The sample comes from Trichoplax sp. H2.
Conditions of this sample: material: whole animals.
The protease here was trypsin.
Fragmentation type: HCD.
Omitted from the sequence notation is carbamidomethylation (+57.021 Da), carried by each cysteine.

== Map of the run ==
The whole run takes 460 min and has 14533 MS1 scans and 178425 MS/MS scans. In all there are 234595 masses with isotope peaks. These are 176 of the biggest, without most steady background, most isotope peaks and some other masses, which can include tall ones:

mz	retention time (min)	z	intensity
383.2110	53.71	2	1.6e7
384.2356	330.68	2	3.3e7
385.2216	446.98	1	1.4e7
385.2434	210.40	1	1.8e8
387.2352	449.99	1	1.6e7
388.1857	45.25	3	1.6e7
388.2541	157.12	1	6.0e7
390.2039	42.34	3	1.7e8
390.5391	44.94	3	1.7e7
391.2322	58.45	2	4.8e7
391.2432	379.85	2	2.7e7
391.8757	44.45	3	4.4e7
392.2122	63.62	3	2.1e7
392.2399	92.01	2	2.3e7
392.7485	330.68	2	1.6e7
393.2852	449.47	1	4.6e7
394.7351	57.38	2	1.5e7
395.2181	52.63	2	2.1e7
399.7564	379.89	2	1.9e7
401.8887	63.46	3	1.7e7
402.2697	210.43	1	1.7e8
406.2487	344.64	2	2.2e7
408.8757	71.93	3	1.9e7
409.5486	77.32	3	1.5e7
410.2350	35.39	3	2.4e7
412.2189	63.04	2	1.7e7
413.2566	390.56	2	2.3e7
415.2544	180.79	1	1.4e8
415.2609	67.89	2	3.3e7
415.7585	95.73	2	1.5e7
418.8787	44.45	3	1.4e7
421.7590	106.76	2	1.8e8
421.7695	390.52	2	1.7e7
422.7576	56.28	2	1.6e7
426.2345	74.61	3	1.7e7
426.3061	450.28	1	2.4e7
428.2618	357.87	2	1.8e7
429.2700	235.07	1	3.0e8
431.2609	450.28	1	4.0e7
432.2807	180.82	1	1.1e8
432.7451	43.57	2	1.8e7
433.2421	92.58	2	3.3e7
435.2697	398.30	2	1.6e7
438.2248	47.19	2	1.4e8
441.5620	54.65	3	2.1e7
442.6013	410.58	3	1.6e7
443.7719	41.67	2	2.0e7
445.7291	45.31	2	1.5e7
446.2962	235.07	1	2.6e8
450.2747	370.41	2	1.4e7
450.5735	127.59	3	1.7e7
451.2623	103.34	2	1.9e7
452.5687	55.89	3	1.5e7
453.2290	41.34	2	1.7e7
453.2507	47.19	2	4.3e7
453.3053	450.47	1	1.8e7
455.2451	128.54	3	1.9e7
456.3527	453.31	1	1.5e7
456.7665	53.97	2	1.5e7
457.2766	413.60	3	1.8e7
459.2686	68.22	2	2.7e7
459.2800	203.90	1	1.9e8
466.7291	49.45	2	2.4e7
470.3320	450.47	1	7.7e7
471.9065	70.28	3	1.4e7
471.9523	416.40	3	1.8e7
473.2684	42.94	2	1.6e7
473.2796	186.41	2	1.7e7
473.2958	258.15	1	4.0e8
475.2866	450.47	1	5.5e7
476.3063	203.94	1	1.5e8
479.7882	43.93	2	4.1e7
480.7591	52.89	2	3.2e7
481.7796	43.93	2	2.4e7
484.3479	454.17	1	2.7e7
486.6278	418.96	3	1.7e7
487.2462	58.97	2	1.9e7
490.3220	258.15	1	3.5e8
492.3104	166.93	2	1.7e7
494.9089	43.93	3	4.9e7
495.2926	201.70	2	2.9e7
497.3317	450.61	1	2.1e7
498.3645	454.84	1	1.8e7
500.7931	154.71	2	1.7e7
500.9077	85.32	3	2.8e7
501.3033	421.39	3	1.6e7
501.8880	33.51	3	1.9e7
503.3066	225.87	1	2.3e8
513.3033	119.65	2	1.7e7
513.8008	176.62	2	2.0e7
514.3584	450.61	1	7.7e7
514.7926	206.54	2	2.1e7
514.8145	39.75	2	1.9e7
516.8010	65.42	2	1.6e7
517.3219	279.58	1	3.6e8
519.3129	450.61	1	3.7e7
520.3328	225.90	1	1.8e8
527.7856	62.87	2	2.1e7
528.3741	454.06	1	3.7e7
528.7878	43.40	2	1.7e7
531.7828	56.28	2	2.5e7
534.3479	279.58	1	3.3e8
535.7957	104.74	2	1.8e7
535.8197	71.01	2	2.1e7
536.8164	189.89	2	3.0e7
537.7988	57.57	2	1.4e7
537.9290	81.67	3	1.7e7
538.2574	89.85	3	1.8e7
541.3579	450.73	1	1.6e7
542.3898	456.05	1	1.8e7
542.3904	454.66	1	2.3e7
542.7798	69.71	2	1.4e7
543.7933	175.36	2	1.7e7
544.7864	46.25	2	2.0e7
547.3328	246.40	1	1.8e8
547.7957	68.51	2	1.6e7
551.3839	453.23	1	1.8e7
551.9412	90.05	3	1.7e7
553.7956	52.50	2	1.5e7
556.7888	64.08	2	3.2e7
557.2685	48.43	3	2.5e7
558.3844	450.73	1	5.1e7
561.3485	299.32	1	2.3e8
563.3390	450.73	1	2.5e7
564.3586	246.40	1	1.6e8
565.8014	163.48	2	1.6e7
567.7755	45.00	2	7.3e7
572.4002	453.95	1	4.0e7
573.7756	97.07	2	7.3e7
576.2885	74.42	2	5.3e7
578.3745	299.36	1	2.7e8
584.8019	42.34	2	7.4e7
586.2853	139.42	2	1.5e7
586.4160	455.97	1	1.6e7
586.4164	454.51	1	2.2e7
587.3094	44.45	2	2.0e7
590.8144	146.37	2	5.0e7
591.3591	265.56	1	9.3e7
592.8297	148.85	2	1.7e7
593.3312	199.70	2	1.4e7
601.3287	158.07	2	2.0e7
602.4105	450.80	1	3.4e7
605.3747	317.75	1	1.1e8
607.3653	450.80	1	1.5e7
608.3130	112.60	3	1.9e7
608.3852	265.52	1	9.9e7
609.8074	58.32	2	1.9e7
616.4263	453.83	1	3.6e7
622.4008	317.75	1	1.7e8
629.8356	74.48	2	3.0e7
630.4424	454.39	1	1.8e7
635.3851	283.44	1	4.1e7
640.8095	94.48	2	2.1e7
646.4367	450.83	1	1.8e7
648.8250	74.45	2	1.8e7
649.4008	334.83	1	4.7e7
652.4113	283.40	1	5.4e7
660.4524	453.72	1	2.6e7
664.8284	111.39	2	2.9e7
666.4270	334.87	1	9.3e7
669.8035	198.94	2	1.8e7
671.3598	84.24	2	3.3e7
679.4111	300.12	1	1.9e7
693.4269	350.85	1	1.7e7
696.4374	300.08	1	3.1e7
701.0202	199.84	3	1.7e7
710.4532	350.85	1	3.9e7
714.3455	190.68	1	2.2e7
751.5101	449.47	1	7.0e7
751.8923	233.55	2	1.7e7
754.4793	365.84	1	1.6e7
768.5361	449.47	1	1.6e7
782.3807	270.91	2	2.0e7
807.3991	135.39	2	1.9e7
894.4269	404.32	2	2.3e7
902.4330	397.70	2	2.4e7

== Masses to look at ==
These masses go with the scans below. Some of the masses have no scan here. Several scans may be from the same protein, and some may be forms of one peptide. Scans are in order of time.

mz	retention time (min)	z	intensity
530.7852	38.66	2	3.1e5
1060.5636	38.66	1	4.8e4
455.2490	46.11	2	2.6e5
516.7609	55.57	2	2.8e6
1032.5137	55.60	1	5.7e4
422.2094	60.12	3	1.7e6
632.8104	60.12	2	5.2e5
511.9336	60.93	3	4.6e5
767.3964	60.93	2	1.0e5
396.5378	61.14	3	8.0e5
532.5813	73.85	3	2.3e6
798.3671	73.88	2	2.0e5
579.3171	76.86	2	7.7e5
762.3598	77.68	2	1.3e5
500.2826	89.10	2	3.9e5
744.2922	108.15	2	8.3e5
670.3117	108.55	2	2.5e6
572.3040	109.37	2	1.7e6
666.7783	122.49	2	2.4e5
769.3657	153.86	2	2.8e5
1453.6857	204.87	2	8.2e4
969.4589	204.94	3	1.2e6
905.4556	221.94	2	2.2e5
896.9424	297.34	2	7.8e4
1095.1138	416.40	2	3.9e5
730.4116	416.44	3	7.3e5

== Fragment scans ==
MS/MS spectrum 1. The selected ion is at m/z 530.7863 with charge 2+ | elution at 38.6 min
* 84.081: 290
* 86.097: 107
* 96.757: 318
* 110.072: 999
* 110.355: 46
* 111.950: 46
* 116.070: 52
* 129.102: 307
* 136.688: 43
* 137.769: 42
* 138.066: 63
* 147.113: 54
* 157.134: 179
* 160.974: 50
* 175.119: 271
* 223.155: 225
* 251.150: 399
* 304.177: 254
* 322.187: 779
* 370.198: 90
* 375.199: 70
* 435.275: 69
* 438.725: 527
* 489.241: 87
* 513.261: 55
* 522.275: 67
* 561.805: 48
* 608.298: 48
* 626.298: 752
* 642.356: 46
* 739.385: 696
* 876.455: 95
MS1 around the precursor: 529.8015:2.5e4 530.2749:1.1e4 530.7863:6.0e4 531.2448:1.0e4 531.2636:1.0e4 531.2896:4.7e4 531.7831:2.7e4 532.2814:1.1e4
Top candidate: ALHLHNAER (prob. 99%)
Peak annotations:
175.119 → y1
375.199 → y3
489.241 → y4
626.298 → y5
739.385 → y6
370.198 → y6 2+
438.725 → y7 2+
322.187 → b3
435.275 → b4
304.177 → b3-H2O
157.134 → a2
522.275 → precursor-NH3 2+
223.155 → internal LH-CO
251.150 → internal LH
86.097 → immonium L/I
110.072 → immonium H

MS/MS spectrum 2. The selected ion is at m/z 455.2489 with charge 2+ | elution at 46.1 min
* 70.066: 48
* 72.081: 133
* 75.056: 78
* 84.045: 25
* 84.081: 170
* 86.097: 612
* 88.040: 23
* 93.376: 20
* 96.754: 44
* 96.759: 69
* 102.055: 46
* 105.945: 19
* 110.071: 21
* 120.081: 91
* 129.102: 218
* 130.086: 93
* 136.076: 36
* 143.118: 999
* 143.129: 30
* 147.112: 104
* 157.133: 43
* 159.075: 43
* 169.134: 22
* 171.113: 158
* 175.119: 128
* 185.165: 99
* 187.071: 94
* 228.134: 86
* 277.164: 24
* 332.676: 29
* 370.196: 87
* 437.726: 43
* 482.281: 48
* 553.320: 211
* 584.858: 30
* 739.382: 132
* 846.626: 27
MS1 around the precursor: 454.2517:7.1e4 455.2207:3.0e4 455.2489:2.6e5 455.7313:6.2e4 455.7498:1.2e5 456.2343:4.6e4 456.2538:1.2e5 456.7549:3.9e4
Top candidate: GIGEAGHIR (prob. 98%)
Peak annotations:
175.119 → y1
482.281 → y4
553.320 → y5
277.164 → y5 2+
739.382 → y7
370.196 → y7 2+
171.113 → b2
228.134 → b3
332.676 → y6-H2O 2+
143.118 → a2
159.075 → internal GE-CO
187.071 → internal GE
84.045 → immonium E-H2O
86.097 → immonium L/I
102.055 → immonium E
110.071 → immonium H

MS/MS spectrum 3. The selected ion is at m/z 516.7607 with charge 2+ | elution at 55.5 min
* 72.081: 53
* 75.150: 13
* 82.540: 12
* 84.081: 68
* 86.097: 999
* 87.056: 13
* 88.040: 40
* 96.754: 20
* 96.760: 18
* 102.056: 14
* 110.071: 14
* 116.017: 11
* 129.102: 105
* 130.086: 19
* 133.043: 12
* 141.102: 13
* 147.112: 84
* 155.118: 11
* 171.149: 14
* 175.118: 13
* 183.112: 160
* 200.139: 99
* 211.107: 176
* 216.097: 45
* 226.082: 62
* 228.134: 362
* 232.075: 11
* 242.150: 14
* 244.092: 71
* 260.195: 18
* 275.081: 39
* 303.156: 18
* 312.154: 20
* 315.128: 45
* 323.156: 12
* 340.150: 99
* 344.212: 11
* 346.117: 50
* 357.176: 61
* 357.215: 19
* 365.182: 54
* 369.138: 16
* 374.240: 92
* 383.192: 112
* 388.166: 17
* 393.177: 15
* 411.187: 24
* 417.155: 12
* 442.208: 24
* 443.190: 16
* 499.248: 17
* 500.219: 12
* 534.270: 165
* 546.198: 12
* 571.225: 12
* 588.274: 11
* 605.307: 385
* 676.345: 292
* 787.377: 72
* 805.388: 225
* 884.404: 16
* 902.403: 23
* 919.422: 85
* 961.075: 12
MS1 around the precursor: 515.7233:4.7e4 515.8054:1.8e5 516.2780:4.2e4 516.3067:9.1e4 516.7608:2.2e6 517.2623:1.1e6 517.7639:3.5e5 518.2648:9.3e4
Top candidate: LNEAACNLK (prob. 99%)
Peak annotations:
147.112 → y1
260.195 → y2
374.240 → y3
534.270 → y4
605.307 → y5
303.156 → y5 2+
676.345 → y6
805.388 → y7
919.422 → y8
228.134 → b2
357.176 → b3
499.248 → b5
129.102 → y1-H2O
130.086 → y1-NH3
357.215 → y3-NH3
588.274 → y5-NH3
787.377 → y7-H2O
902.403 → y8-NH3
211.107 → b2-NH3
340.150 → b3-NH3
411.187 → b4-NH3
200.139 → a2
216.097 → internal NE-CO
226.082 → internal NE-H2O
232.075 → internal AC
244.092 → internal NE
275.081 → internal CN
315.128 → internal NEA
346.117 → internal ACN
388.166 → internal CNL
417.155 → internal AACN
84.081 → immonium K-NH3
86.097 → immonium L/I
87.056 → immonium N
102.056 → immonium E
133.043 → immonium C(cam)

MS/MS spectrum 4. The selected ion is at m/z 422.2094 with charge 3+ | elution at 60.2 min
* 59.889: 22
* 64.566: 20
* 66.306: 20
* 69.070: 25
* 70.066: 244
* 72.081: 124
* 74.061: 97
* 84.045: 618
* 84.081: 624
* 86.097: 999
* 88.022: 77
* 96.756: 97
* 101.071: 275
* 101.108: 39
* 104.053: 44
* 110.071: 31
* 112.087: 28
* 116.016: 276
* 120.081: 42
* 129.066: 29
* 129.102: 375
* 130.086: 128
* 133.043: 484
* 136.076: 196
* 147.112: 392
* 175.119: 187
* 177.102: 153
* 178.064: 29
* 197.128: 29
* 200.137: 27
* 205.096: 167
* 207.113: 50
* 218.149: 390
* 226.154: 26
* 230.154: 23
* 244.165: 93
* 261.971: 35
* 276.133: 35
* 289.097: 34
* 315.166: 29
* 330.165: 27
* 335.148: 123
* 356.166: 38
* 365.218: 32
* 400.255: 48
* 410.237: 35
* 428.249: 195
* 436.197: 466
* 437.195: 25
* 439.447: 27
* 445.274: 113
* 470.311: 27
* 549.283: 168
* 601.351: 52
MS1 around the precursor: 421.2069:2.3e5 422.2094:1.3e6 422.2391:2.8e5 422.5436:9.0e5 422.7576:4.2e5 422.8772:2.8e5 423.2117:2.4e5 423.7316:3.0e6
Top candidate: KGEICQLTCR (prob. 99%)
Peak annotations:
175.119 → y1
335.148 → y2
436.197 → y3
549.283 → y4
315.166 → b3
428.249 → b4
330.165 → y5-H2O 2+
410.237 → b4-H2O
101.108 → a1
400.255 → a4
74.061 → immonium T
84.045 → immonium E-H2O
84.081 → immonium K-NH3
86.097 → immonium L/I
101.071 → immonium Q
112.087 → immonium R-NH3
133.043 → immonium C(cam)

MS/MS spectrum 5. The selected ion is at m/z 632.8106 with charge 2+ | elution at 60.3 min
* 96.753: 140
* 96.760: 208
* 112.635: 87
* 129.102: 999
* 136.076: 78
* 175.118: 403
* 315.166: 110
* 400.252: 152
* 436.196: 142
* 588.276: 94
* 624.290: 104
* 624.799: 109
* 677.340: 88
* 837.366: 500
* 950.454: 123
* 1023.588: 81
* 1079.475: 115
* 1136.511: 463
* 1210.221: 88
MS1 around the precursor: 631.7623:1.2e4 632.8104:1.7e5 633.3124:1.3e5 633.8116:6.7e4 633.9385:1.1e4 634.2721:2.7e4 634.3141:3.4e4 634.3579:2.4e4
Same neutral mass as scan 4, at another charge and at about the same time. Recurring here: that scan's b3, y1 and y3.
Top candidate: KGEICQLTCR (prob. 99%)
Peak annotations:
175.118 → y1
436.196 → y3
677.340 → y5
837.366 → y6
950.454 → y7
1136.511 → y9
315.166 → b3
588.276 → b5
624.290 → precursor-NH3 2+

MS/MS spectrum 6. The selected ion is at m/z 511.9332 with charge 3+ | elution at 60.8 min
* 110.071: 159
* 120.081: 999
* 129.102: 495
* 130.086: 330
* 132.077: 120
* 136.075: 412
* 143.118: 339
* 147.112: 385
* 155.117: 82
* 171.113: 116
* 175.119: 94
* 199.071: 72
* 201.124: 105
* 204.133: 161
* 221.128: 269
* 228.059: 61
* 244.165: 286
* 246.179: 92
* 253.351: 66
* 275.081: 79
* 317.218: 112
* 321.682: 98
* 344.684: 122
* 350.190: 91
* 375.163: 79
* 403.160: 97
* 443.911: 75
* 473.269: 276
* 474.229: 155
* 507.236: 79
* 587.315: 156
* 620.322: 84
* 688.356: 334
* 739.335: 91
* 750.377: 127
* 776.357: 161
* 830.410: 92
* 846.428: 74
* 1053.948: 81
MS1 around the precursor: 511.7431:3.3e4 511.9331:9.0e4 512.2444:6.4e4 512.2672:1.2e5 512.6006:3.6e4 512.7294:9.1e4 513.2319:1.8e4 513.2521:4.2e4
Top candidate: TRDTLTGTNQELGK (prob. 99%)
Peak annotations:
147.112 → y1
204.133 → y2
317.218 → y3
474.229 → b4
587.315 → b5
688.356 → b6
344.684 → b6 2+
846.428 → b8
129.102 → y1-H2O
130.086 → y1-NH3

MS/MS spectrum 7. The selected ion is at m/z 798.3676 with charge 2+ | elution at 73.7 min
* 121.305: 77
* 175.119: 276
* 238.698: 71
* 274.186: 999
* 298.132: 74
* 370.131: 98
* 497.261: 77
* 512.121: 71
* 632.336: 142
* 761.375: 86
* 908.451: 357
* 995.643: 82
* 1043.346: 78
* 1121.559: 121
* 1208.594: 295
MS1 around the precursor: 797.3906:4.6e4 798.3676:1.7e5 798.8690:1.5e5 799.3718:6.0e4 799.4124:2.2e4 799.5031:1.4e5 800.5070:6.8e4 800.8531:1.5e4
Top candidate: GSNESNVFEDKDVR (prob. 99%)
Peak annotations:
175.119 → y1
274.186 → y2
632.336 → y5
761.375 → y6
908.451 → y7
1121.559 → y9
1208.594 → y10
370.131 → b4-H2O

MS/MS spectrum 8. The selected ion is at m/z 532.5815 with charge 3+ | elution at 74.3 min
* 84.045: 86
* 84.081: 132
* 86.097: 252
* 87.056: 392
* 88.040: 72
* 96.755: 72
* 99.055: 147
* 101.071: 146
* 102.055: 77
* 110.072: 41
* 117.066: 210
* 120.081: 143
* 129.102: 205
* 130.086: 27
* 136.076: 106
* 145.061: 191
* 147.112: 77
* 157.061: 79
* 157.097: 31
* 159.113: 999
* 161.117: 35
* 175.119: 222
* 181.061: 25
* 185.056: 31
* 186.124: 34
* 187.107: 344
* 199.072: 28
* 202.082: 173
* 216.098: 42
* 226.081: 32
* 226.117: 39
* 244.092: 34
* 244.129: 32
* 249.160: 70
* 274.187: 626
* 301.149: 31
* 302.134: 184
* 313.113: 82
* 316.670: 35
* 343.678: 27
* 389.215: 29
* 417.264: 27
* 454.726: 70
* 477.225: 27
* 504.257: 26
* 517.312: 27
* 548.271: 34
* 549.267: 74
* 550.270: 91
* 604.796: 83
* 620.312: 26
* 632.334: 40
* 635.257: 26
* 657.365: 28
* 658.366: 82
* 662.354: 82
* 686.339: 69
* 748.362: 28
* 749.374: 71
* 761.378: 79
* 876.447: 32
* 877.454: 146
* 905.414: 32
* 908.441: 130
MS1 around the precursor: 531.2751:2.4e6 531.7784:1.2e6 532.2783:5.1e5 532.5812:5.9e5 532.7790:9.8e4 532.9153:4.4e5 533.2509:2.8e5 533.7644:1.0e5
Same neutral mass as scan 7, at another charge. Shared peaks include scan 7's y1, y2, y5, y6 and y7.
Top candidate: GSNESNVFEDKDVR (prob. 99%)
Peak annotations:
175.119 → y1
274.187 → y2
389.215 → y3
517.312 → y4
632.334 → y5
316.670 → y5 2+
761.378 → y6
908.441 → y7
454.726 → y7 2+
504.257 → y8 2+
604.796 → y10 2+
145.061 → b2
117.066 → a2
301.149 → internal SNV
84.045 → immonium E-H2O
84.081 → immonium K-NH3
87.056 → immonium N
88.040 → immonium D
102.055 → immonium E
120.081 → immonium F

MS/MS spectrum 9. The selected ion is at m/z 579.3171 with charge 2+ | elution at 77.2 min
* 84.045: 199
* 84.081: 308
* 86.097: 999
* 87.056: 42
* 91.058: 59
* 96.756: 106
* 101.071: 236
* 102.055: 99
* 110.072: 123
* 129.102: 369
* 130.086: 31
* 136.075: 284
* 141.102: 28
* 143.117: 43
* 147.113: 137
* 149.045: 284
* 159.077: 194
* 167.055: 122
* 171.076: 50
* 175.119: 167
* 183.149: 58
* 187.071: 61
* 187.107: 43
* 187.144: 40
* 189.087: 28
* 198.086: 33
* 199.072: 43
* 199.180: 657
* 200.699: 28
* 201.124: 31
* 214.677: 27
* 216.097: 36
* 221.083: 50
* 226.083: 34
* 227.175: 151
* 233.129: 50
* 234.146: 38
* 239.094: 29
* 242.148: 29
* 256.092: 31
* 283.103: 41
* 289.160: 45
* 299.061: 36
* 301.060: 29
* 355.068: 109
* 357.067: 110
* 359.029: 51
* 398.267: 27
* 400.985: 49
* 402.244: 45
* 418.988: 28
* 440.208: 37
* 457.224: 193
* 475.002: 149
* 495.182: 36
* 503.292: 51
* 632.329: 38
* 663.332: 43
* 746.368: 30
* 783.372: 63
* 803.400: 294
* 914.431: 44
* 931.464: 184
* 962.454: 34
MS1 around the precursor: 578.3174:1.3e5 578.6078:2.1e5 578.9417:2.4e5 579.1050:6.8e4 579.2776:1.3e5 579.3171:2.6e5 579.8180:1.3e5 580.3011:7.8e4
Top candidate: LIQGNETLNR (prob. 99%)
Peak annotations:
175.119 → y1
289.160 → y2
402.244 → y3
503.292 → y4
632.329 → y5
746.368 → y6
803.400 → y7
931.464 → y8
227.175 → b2
914.431 → y8-NH3
457.224 → y8-H2O 2+
199.180 → a2
242.148 → internal IQ
84.045 → immonium E-H2O
86.097 → immonium L/I
87.056 → immonium N
101.071 → immonium Q
102.055 → immonium E

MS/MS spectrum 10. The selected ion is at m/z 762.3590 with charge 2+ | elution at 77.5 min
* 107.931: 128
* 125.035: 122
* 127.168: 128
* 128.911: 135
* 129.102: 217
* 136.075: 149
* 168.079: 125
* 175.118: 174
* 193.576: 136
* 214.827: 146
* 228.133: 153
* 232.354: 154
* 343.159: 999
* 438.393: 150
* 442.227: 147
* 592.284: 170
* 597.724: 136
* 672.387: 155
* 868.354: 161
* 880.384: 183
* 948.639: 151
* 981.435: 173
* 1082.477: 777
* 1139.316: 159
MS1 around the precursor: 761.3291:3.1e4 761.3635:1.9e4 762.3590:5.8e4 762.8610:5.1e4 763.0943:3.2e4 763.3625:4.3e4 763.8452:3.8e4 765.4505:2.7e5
Top candidate: LNDVTTSNSSMAAGR (prob. 99%)
Peak annotations:
175.118 → y1
592.284 → y6
880.384 → y9
981.435 → y10
1082.477 → y11
228.133 → b2
343.159 → b3
442.227 → b4

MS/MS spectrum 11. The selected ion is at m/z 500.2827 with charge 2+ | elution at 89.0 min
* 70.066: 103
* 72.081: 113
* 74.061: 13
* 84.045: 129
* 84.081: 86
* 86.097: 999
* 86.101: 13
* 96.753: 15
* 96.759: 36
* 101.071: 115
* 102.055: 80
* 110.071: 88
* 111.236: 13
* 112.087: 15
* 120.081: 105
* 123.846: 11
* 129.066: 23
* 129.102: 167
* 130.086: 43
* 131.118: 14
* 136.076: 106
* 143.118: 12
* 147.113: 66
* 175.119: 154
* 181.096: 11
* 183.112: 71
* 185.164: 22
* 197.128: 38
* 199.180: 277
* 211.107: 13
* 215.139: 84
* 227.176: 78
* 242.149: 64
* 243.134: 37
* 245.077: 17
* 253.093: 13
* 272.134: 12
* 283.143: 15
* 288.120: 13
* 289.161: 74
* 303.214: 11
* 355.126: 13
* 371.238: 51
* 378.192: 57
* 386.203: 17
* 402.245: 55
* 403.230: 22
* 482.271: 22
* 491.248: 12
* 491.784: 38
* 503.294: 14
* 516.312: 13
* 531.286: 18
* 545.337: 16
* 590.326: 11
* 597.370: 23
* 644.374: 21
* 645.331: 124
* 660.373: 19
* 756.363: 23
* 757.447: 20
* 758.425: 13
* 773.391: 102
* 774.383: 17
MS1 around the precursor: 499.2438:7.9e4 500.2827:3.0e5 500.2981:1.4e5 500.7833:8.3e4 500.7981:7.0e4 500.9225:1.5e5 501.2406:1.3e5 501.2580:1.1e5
Top candidate: LLQENNLR (prob. 80%); none of these (prob. 20%)
Peak annotations:
175.119 → y1
402.245 → y3
645.331 → y5
773.391 → y6
227.176 → b2
756.363 → y6-NH3
378.192 → y6-H2O 2+
199.180 → a2
242.149 → internal LQ
84.045 → immonium E-H2O
86.097 → immonium L/I
101.071 → immonium Q
102.055 → immonium E
112.087 → immonium R-NH3

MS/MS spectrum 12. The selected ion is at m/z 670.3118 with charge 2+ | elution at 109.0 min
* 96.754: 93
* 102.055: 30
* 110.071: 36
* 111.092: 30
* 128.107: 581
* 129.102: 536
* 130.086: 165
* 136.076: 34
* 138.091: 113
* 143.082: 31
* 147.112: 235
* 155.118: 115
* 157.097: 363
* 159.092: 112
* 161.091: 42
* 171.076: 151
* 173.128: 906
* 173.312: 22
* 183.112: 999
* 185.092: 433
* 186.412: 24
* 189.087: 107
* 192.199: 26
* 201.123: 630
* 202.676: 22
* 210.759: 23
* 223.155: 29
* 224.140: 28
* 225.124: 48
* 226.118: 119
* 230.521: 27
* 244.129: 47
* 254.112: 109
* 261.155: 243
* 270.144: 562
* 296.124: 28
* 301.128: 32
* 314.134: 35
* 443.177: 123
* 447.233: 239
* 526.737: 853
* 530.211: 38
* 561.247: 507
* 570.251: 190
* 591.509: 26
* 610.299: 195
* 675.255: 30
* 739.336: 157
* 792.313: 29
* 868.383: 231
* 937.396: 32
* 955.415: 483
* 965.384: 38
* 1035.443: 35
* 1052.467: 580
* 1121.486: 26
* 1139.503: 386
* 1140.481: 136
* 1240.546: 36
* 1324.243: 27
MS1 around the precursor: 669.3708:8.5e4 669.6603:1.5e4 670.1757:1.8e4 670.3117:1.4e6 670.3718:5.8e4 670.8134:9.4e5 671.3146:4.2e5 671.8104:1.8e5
Top candidate: VTSPSEEYWNK (prob. 99%)
Peak annotations:
147.112 → y1
261.155 → y2
447.233 → y3
610.299 → y4
739.336 → y5
868.383 → y6
955.415 → y7
1052.467 → y8
526.737 → y8 2+
1139.503 → y9
570.251 → y9 2+
1240.546 → y10
201.123 → b2
129.102 → y1-H2O
130.086 → y1-NH3
244.129 → y2-NH3
937.396 → y7-H2O
1035.443 → y8-NH3
1121.486 → y9-H2O
561.247 → y9-H2O 2+
183.112 → b2-H2O
270.144 → b3-H2O
173.128 → a2
157.097 → internal SP-CO
161.091 → internal TS-CO
171.076 → internal TS-H2O
185.092 → internal SP
189.087 → internal TS
296.124 → internal PSE-H2O
301.128 → internal WN
314.134 → internal PSE
443.177 → internal PSEE
102.055 → immonium E
136.076 → immonium Y
159.092 → immonium W

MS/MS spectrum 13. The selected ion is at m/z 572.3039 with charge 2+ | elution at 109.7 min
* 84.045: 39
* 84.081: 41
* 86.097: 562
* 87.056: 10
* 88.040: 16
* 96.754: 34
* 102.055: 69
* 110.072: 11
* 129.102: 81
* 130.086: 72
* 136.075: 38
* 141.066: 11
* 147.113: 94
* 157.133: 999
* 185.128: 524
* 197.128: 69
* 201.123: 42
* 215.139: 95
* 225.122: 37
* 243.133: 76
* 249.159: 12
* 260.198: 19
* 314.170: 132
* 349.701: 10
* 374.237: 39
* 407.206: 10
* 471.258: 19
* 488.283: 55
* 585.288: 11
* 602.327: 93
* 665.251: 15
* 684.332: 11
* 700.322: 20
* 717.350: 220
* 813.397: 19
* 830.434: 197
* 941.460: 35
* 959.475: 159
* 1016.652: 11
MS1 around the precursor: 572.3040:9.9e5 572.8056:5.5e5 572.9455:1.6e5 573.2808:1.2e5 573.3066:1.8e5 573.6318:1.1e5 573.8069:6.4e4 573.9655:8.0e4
Top candidate: ALELDNNNIK (prob. 99%)
Peak annotations:
147.113 → y1
260.198 → y2
374.237 → y3
488.283 → y4
602.327 → y5
717.350 → y6
830.434 → y7
959.475 → y8
185.128 → b2
314.170 → b3
129.102 → y1-H2O
130.086 → y1-NH3
471.258 → y4-NH3
700.322 → y6-NH3
407.206 → y7-NH3 2+
941.460 → y8-H2O
157.133 → a2
215.139 → internal LE-CO
225.122 → internal LE-H2O
243.133 → internal LE
84.045 → immonium E-H2O
84.081 → immonium K-NH3
86.097 → immonium L/I
87.056 → immonium N
88.040 → immonium D
102.055 → immonium E

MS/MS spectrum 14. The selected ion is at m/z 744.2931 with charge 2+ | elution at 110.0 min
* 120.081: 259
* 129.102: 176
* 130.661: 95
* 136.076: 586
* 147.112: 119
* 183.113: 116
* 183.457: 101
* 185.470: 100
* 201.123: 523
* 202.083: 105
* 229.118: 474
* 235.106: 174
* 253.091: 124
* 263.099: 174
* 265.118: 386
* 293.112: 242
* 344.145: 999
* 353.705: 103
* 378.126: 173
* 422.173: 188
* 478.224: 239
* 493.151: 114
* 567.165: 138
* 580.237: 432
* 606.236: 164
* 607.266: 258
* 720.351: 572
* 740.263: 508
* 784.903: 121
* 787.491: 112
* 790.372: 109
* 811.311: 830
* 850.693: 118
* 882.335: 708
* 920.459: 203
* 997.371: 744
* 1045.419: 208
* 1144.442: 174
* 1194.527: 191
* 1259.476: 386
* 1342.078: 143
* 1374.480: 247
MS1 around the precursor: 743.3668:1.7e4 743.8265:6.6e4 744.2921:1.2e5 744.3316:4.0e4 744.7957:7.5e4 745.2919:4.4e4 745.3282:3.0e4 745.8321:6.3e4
Top candidate: IDDFDAACSACDK (prob. 99%)
Peak annotations:
147.112 → y1
422.173 → y3
580.237 → y5
740.263 → y6
811.311 → y7
882.335 → y8
997.371 → y9
1144.442 → y10
1259.476 → y11
1374.480 → y12
229.118 → b2
344.145 → b3
606.236 → b5
129.102 → y1-H2O
201.123 → a2
378.126 → internal DDF
120.081 → immonium F

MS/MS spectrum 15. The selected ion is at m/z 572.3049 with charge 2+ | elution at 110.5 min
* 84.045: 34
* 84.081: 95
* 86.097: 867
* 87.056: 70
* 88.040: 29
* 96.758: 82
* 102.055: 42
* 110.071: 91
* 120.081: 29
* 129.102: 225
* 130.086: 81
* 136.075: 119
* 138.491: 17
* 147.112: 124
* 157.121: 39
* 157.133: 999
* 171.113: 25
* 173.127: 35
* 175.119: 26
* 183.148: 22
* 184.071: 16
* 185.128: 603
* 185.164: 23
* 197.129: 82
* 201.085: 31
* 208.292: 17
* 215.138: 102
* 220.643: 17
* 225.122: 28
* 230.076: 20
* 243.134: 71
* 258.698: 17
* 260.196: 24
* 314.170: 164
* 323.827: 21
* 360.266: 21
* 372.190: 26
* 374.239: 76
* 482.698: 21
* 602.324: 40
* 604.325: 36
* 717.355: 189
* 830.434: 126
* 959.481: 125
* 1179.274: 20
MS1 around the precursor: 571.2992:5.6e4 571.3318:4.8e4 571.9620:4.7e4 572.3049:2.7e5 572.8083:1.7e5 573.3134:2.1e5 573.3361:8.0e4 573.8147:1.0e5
Same precursor as scan 13. The peaks in common include that scan's b3, y1, y2, y3, y5, y6, y7 and y8.
Top candidate: ALELDNNNIK (prob. 99%)
Peak annotations:
147.112 → y1
260.196 → y2
374.239 → y3
602.324 → y5
717.355 → y6
830.434 → y7
959.481 → y8
185.128 → b2
314.170 → b3
129.102 → y1-H2O
130.086 → y1-NH3
157.133 → a2
215.138 → internal LE-CO
225.122 → internal LE-H2O
230.076 → internal DN
243.134 → internal LE
84.045 → immonium E-H2O
84.081 → immonium K-NH3
86.097 → immonium L/I
87.056 → immonium N
88.040 → immonium D
102.055 → immonium E

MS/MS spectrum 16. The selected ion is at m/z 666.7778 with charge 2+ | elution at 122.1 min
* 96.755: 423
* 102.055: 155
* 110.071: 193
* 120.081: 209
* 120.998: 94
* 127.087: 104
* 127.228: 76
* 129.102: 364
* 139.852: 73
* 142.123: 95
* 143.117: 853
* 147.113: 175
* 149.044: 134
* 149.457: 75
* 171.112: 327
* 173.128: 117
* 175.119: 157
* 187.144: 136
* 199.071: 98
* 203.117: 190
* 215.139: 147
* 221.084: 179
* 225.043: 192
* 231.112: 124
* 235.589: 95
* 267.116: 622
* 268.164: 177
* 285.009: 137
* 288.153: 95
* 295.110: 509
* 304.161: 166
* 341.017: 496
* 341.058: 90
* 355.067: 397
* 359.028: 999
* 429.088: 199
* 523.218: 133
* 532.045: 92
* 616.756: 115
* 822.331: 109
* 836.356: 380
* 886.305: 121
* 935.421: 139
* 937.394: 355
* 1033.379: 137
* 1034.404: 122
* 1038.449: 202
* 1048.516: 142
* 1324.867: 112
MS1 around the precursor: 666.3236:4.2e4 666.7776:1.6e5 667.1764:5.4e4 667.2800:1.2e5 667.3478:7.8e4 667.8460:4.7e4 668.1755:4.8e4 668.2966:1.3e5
Top candidate: M[Oxidation]FTTDGSWSER (prob. 98%)
Peak annotations:
175.119 → y1
304.161 → y2
836.356 → y7
937.394 → y8
1038.449 → y9
295.110 → b2
231.112 → b2-CH4SO
267.116 → a2
102.055 → immonium E
120.081 → immonium F

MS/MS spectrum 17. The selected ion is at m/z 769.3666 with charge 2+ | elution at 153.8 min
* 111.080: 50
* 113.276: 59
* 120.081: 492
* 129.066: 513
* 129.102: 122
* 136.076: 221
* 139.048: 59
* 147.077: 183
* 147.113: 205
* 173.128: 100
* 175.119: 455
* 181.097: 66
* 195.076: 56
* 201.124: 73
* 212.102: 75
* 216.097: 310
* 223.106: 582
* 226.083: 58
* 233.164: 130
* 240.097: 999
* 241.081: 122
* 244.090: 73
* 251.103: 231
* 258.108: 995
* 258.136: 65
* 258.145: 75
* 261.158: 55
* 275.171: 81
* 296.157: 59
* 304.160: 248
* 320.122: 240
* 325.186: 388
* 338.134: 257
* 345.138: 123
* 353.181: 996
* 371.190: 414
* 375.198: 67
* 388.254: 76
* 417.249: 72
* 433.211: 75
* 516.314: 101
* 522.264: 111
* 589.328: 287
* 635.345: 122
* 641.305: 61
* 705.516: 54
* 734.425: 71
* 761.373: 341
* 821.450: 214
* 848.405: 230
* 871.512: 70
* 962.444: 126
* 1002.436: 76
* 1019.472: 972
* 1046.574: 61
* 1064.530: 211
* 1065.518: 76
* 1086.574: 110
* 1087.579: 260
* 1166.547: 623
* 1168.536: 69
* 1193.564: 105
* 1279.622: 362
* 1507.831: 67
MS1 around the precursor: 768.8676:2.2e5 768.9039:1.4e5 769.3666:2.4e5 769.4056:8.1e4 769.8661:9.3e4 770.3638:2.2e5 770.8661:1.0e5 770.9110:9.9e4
Top candidate: EQLFGNSGDTAIER via the M+1 peak (prob. 99%)
Peak annotations:
175.119 → y1
304.160 → y2
417.249 → y3
589.328 → y5
761.373 → y7
848.405 → y8
962.444 → y9
1019.472 → y10
1166.547 → y11
1279.622 → y12
258.108 → b2
371.190 → b3
1002.436 → y10-NH3
240.097 → b2-H2O
241.081 → b2-NH3
353.181 → b3-H2O
233.164 → internal LF-CO
261.158 → internal LF
345.138 → internal GDTA
120.081 → immonium F

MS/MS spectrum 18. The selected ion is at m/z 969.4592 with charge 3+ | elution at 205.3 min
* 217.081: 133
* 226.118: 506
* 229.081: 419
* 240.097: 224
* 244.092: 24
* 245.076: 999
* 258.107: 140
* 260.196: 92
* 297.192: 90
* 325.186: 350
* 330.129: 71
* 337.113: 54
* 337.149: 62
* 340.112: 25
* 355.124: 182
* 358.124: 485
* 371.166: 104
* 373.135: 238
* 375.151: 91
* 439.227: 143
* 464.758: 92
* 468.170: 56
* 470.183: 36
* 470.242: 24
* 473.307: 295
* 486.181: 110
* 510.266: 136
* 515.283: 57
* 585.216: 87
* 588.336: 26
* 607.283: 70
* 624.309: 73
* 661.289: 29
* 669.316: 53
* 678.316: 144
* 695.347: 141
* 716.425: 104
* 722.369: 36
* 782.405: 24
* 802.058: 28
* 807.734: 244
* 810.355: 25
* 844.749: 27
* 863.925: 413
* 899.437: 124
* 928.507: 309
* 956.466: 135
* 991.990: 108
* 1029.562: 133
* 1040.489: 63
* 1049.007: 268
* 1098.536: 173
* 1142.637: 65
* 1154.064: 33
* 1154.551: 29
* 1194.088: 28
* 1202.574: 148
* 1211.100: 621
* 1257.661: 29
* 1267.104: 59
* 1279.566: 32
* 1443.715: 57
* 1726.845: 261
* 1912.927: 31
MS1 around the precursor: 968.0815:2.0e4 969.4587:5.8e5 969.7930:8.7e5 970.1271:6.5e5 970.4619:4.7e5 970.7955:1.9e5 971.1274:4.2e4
Top candidate: [Acetyl]-ADEQPQVNANAPGEGEDITPDKDGGVLK (prob. 99%)
Peak annotations:
260.196 → y2
473.307 → y5
588.336 → y6
716.425 → y7
928.507 → y9
464.758 → y9 2+
1029.562 → y10
515.283 → y10 2+
1142.637 → y11
1257.661 → y12
1443.715 → y14
722.369 → y14 2+
1726.845 → y17
863.925 → y17 2+
899.437 → y18 2+
956.466 → y19 2+
991.990 → y20 2+
1049.007 → y21 2+
1098.536 → y22 2+
1211.100 → y24 2+
229.081 → b2
358.124 → b3
486.181 → b4
810.355 → b7
1040.489 → y21-NH3 2+
1154.064 → y23-NH3 2+
1202.574 → y24-NH3 2+
340.112 → b3-H2O
468.170 → b4-H2O
330.129 → a3
217.081 → internal DE-CO
226.118 → internal QP
240.097 → internal EQ-H2O
244.092 → internal GEG
245.076 → internal DE
258.107 → internal EQ
325.186 → internal PQV
355.124 → internal DEQ-H2O
371.166 → internal NANA
373.135 → internal DEQ
439.227 → internal PQVN
470.183 → internal DEQP
510.266 → internal PQVNA
585.216 → internal PGEGED
624.309 → internal PQVNAN

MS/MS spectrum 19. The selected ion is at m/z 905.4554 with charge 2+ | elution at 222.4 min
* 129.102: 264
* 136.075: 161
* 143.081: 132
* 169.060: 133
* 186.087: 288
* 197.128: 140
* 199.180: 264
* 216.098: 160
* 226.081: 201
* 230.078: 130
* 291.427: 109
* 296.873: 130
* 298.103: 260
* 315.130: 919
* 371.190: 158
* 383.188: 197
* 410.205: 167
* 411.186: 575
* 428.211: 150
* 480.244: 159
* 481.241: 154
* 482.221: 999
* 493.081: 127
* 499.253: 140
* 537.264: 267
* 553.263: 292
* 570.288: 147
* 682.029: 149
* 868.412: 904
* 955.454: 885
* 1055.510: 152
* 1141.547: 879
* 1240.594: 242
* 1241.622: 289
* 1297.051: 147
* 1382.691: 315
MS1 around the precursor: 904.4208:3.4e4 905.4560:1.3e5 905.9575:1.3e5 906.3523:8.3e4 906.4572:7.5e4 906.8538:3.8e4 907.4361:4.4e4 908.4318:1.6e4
Top candidate: QGEIAAVSVSPAYGFGEK (prob. 99%)
Peak annotations:
480.244 → y4
537.264 → y5
868.412 → y8
955.454 → y9
1141.547 → y11
1382.691 → y14
186.087 → b2
315.130 → b3
428.211 → b4
499.253 → b5
570.288 → b6
129.102 → y1-H2O
169.060 → b2-NH3
298.103 → b3-NH3
410.205 → b4-H2O
411.186 → b4-NH3
481.241 → b5-H2O
482.221 → b5-NH3
553.263 → b6-NH3
143.081 → internal AA
371.190 → internal GEIA
136.075 → immonium Y

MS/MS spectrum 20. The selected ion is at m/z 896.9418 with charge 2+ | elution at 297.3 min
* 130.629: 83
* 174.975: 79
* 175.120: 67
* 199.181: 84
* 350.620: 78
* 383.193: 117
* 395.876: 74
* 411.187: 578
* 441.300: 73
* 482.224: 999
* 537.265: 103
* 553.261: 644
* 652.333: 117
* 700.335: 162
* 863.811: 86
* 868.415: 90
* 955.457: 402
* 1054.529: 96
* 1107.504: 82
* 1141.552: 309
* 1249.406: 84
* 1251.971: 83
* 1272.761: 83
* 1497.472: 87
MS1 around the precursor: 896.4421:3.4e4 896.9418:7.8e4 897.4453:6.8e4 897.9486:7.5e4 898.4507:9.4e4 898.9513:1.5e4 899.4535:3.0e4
Against scan 19, this peptide measures about 17.03 Da lighter. The peaks in common include scan 19's y5, y8, y9 and y11. Moved by the same mass: that scan's b4 to 411.187, b5 to 482.224, b6 to 553.261.
Top candidate: [Gln->pyro-Glu]-QGEIAAVSVSPAYGFGEK (prob. 99%)
Peak annotations:
537.265 → y5
700.335 → y6
868.415 → y8
955.457 → y9
1054.529 → y10
1141.552 → y11
411.187 → b4
482.224 → b5
553.261 → b6
652.333 → b7
383.193 → a4

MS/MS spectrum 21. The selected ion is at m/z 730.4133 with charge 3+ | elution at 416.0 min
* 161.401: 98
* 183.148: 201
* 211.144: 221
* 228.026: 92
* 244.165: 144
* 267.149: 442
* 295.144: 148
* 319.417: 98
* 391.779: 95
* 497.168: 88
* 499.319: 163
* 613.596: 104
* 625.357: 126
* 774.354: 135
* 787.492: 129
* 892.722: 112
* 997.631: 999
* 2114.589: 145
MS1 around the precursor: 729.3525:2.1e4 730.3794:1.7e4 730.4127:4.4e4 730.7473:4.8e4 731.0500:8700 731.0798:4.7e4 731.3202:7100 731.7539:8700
Top candidate: FFIGDGNSAGILPIIETAILK (prob. 60%); none of these (prob. 40%)
Peak annotations:
787.492 → y7
997.631 → y9
499.319 → y9 2+
295.144 → b2
267.149 → a2
183.148 → internal LP-CO
211.144 → internal LP
625.357 → internal PIIETA

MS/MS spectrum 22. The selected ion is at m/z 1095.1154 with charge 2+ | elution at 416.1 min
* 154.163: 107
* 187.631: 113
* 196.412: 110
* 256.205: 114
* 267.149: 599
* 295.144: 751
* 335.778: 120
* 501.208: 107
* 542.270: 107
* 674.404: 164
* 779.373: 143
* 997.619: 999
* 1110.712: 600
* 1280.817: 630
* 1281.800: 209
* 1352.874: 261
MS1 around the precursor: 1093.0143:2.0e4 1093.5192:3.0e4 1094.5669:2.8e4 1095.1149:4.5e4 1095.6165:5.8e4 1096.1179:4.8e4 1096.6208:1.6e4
Top candidate: FFIGDGNSAGILPIIETAILK (prob. 90%)
Peak annotations:
674.404 → y6
997.619 → y9
1110.712 → y10
1280.817 → y12
295.144 → b2
267.149 → a2

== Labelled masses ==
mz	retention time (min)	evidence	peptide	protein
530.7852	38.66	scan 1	ALHLHNAER	peptidylprolyl isomerase (B3RJB5)
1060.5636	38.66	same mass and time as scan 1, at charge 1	ALHLHNAER	peptidylprolyl isomerase (B3RJB5)
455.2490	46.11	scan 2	GIGEAGHIR	Transporter (B3S9D9)
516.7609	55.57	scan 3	LNEAACNLK	peptidylprolyl isomerase (B3RJB5)
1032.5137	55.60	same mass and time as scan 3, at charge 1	LNEAACNLK	peptidylprolyl isomerase (B3RJB5)
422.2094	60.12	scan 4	KGEICQLTCR	peptidylprolyl isomerase (B3RJB5)
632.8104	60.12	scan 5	KGEICQLTCR	peptidylprolyl isomerase (B3RJB5)
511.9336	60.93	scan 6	TRDTLTGTNQELGK	Vesicle transport v-SNARE N-terminal domain-containing protein (B3SCN9)
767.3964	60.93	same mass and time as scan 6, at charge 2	TRDTLTGTNQELGK	Vesicle transport v-SNARE N-terminal domain-containing protein (B3SCN9)
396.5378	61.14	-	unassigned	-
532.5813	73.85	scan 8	GSNESNVFEDKDVR	peptidylprolyl isomerase (B3RJB5)
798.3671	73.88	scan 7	GSNESNVFEDKDVR	peptidylprolyl isomerase (B3RJB5)
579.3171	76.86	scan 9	LIQGNETLNR	Vesicle transport v-SNARE N-terminal domain-containing protein (B3SCN9)
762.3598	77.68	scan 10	LNDVTTSNSSMAAGR	Vesicle transport v-SNARE N-terminal domain-containing protein (B3SCN9)
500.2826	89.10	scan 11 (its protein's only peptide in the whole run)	LLQENNLR (uncertain)	Protein kinase domain-containing protein (B3RTA6), if the peptide is right (rests on one peptide)
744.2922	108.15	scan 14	IDDFDAACSACDK	peptidylprolyl isomerase (B3RJB5)
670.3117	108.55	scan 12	VTSPSEEYWNK	Transporter (B3S9D9)
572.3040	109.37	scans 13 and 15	ALELDNNNIK	peptidylprolyl isomerase (B3RJB5)
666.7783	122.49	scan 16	M[Oxidation]FTTDGSWSER	Transporter (B3S9D9)
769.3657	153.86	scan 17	EQLFGNSGDTAIER via the M+1 peak	Vesicle transport v-SNARE N-terminal domain-containing protein (B3SCN9)
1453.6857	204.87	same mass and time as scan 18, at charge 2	[Acetyl]-ADEQPQVNANAPGEGEDITPDKDGGVLK	peptidylprolyl isomerase (B3RJB5)
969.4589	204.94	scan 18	[Acetyl]-ADEQPQVNANAPGEGEDITPDKDGGVLK	peptidylprolyl isomerase (B3RJB5)
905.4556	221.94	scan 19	QGEIAAVSVSPAYGFGEK	peptidylprolyl isomerase (B3RJB5)
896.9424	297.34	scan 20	[Gln->pyro-Glu]-QGEIAAVSVSPAYGFGEK	peptidylprolyl isomerase (B3RJB5)
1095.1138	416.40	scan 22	FFIGDGNSAGILPIIETAILK	peptidylprolyl isomerase (B3RJB5)
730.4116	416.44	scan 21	FFIGDGNSAGILPIIETAILK (uncertain)	peptidylprolyl isomerase (B3RJB5), if the peptide is right

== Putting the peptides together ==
- Scans 1, 3, 4, 5, 7, 8, 13, 14, 15, 18, 19, 20 and 22: 9 peptides of peptidylprolyl isomerase (TRIADDRAFT_51478, B3RJB5, Trichoplax adhaerens). These scans cover residues 2-29, 93-102, 169-203, 206-223, 316-347 and 389-397 of its 441 residues. Scan 21 may belong here too.
- Scans 2, 12 and 16: 3 peptides of Transporter (TRIADDRAFT_38332, B3S9D9, Trichoplax adhaerens). These scans cover residues 191-201, 209-217 and 563-573 of its 609 residues.
- Scans 6, 9, 10 and 17: 4 peptides of Vesicle transport v-SNARE N-terminal domain-containing protein (TRIADDRAFT_62044, B3SCN9, Trichoplax adhaerens). These scans cover residues 90-118, 127-136 and 163-176 of its 212 residues.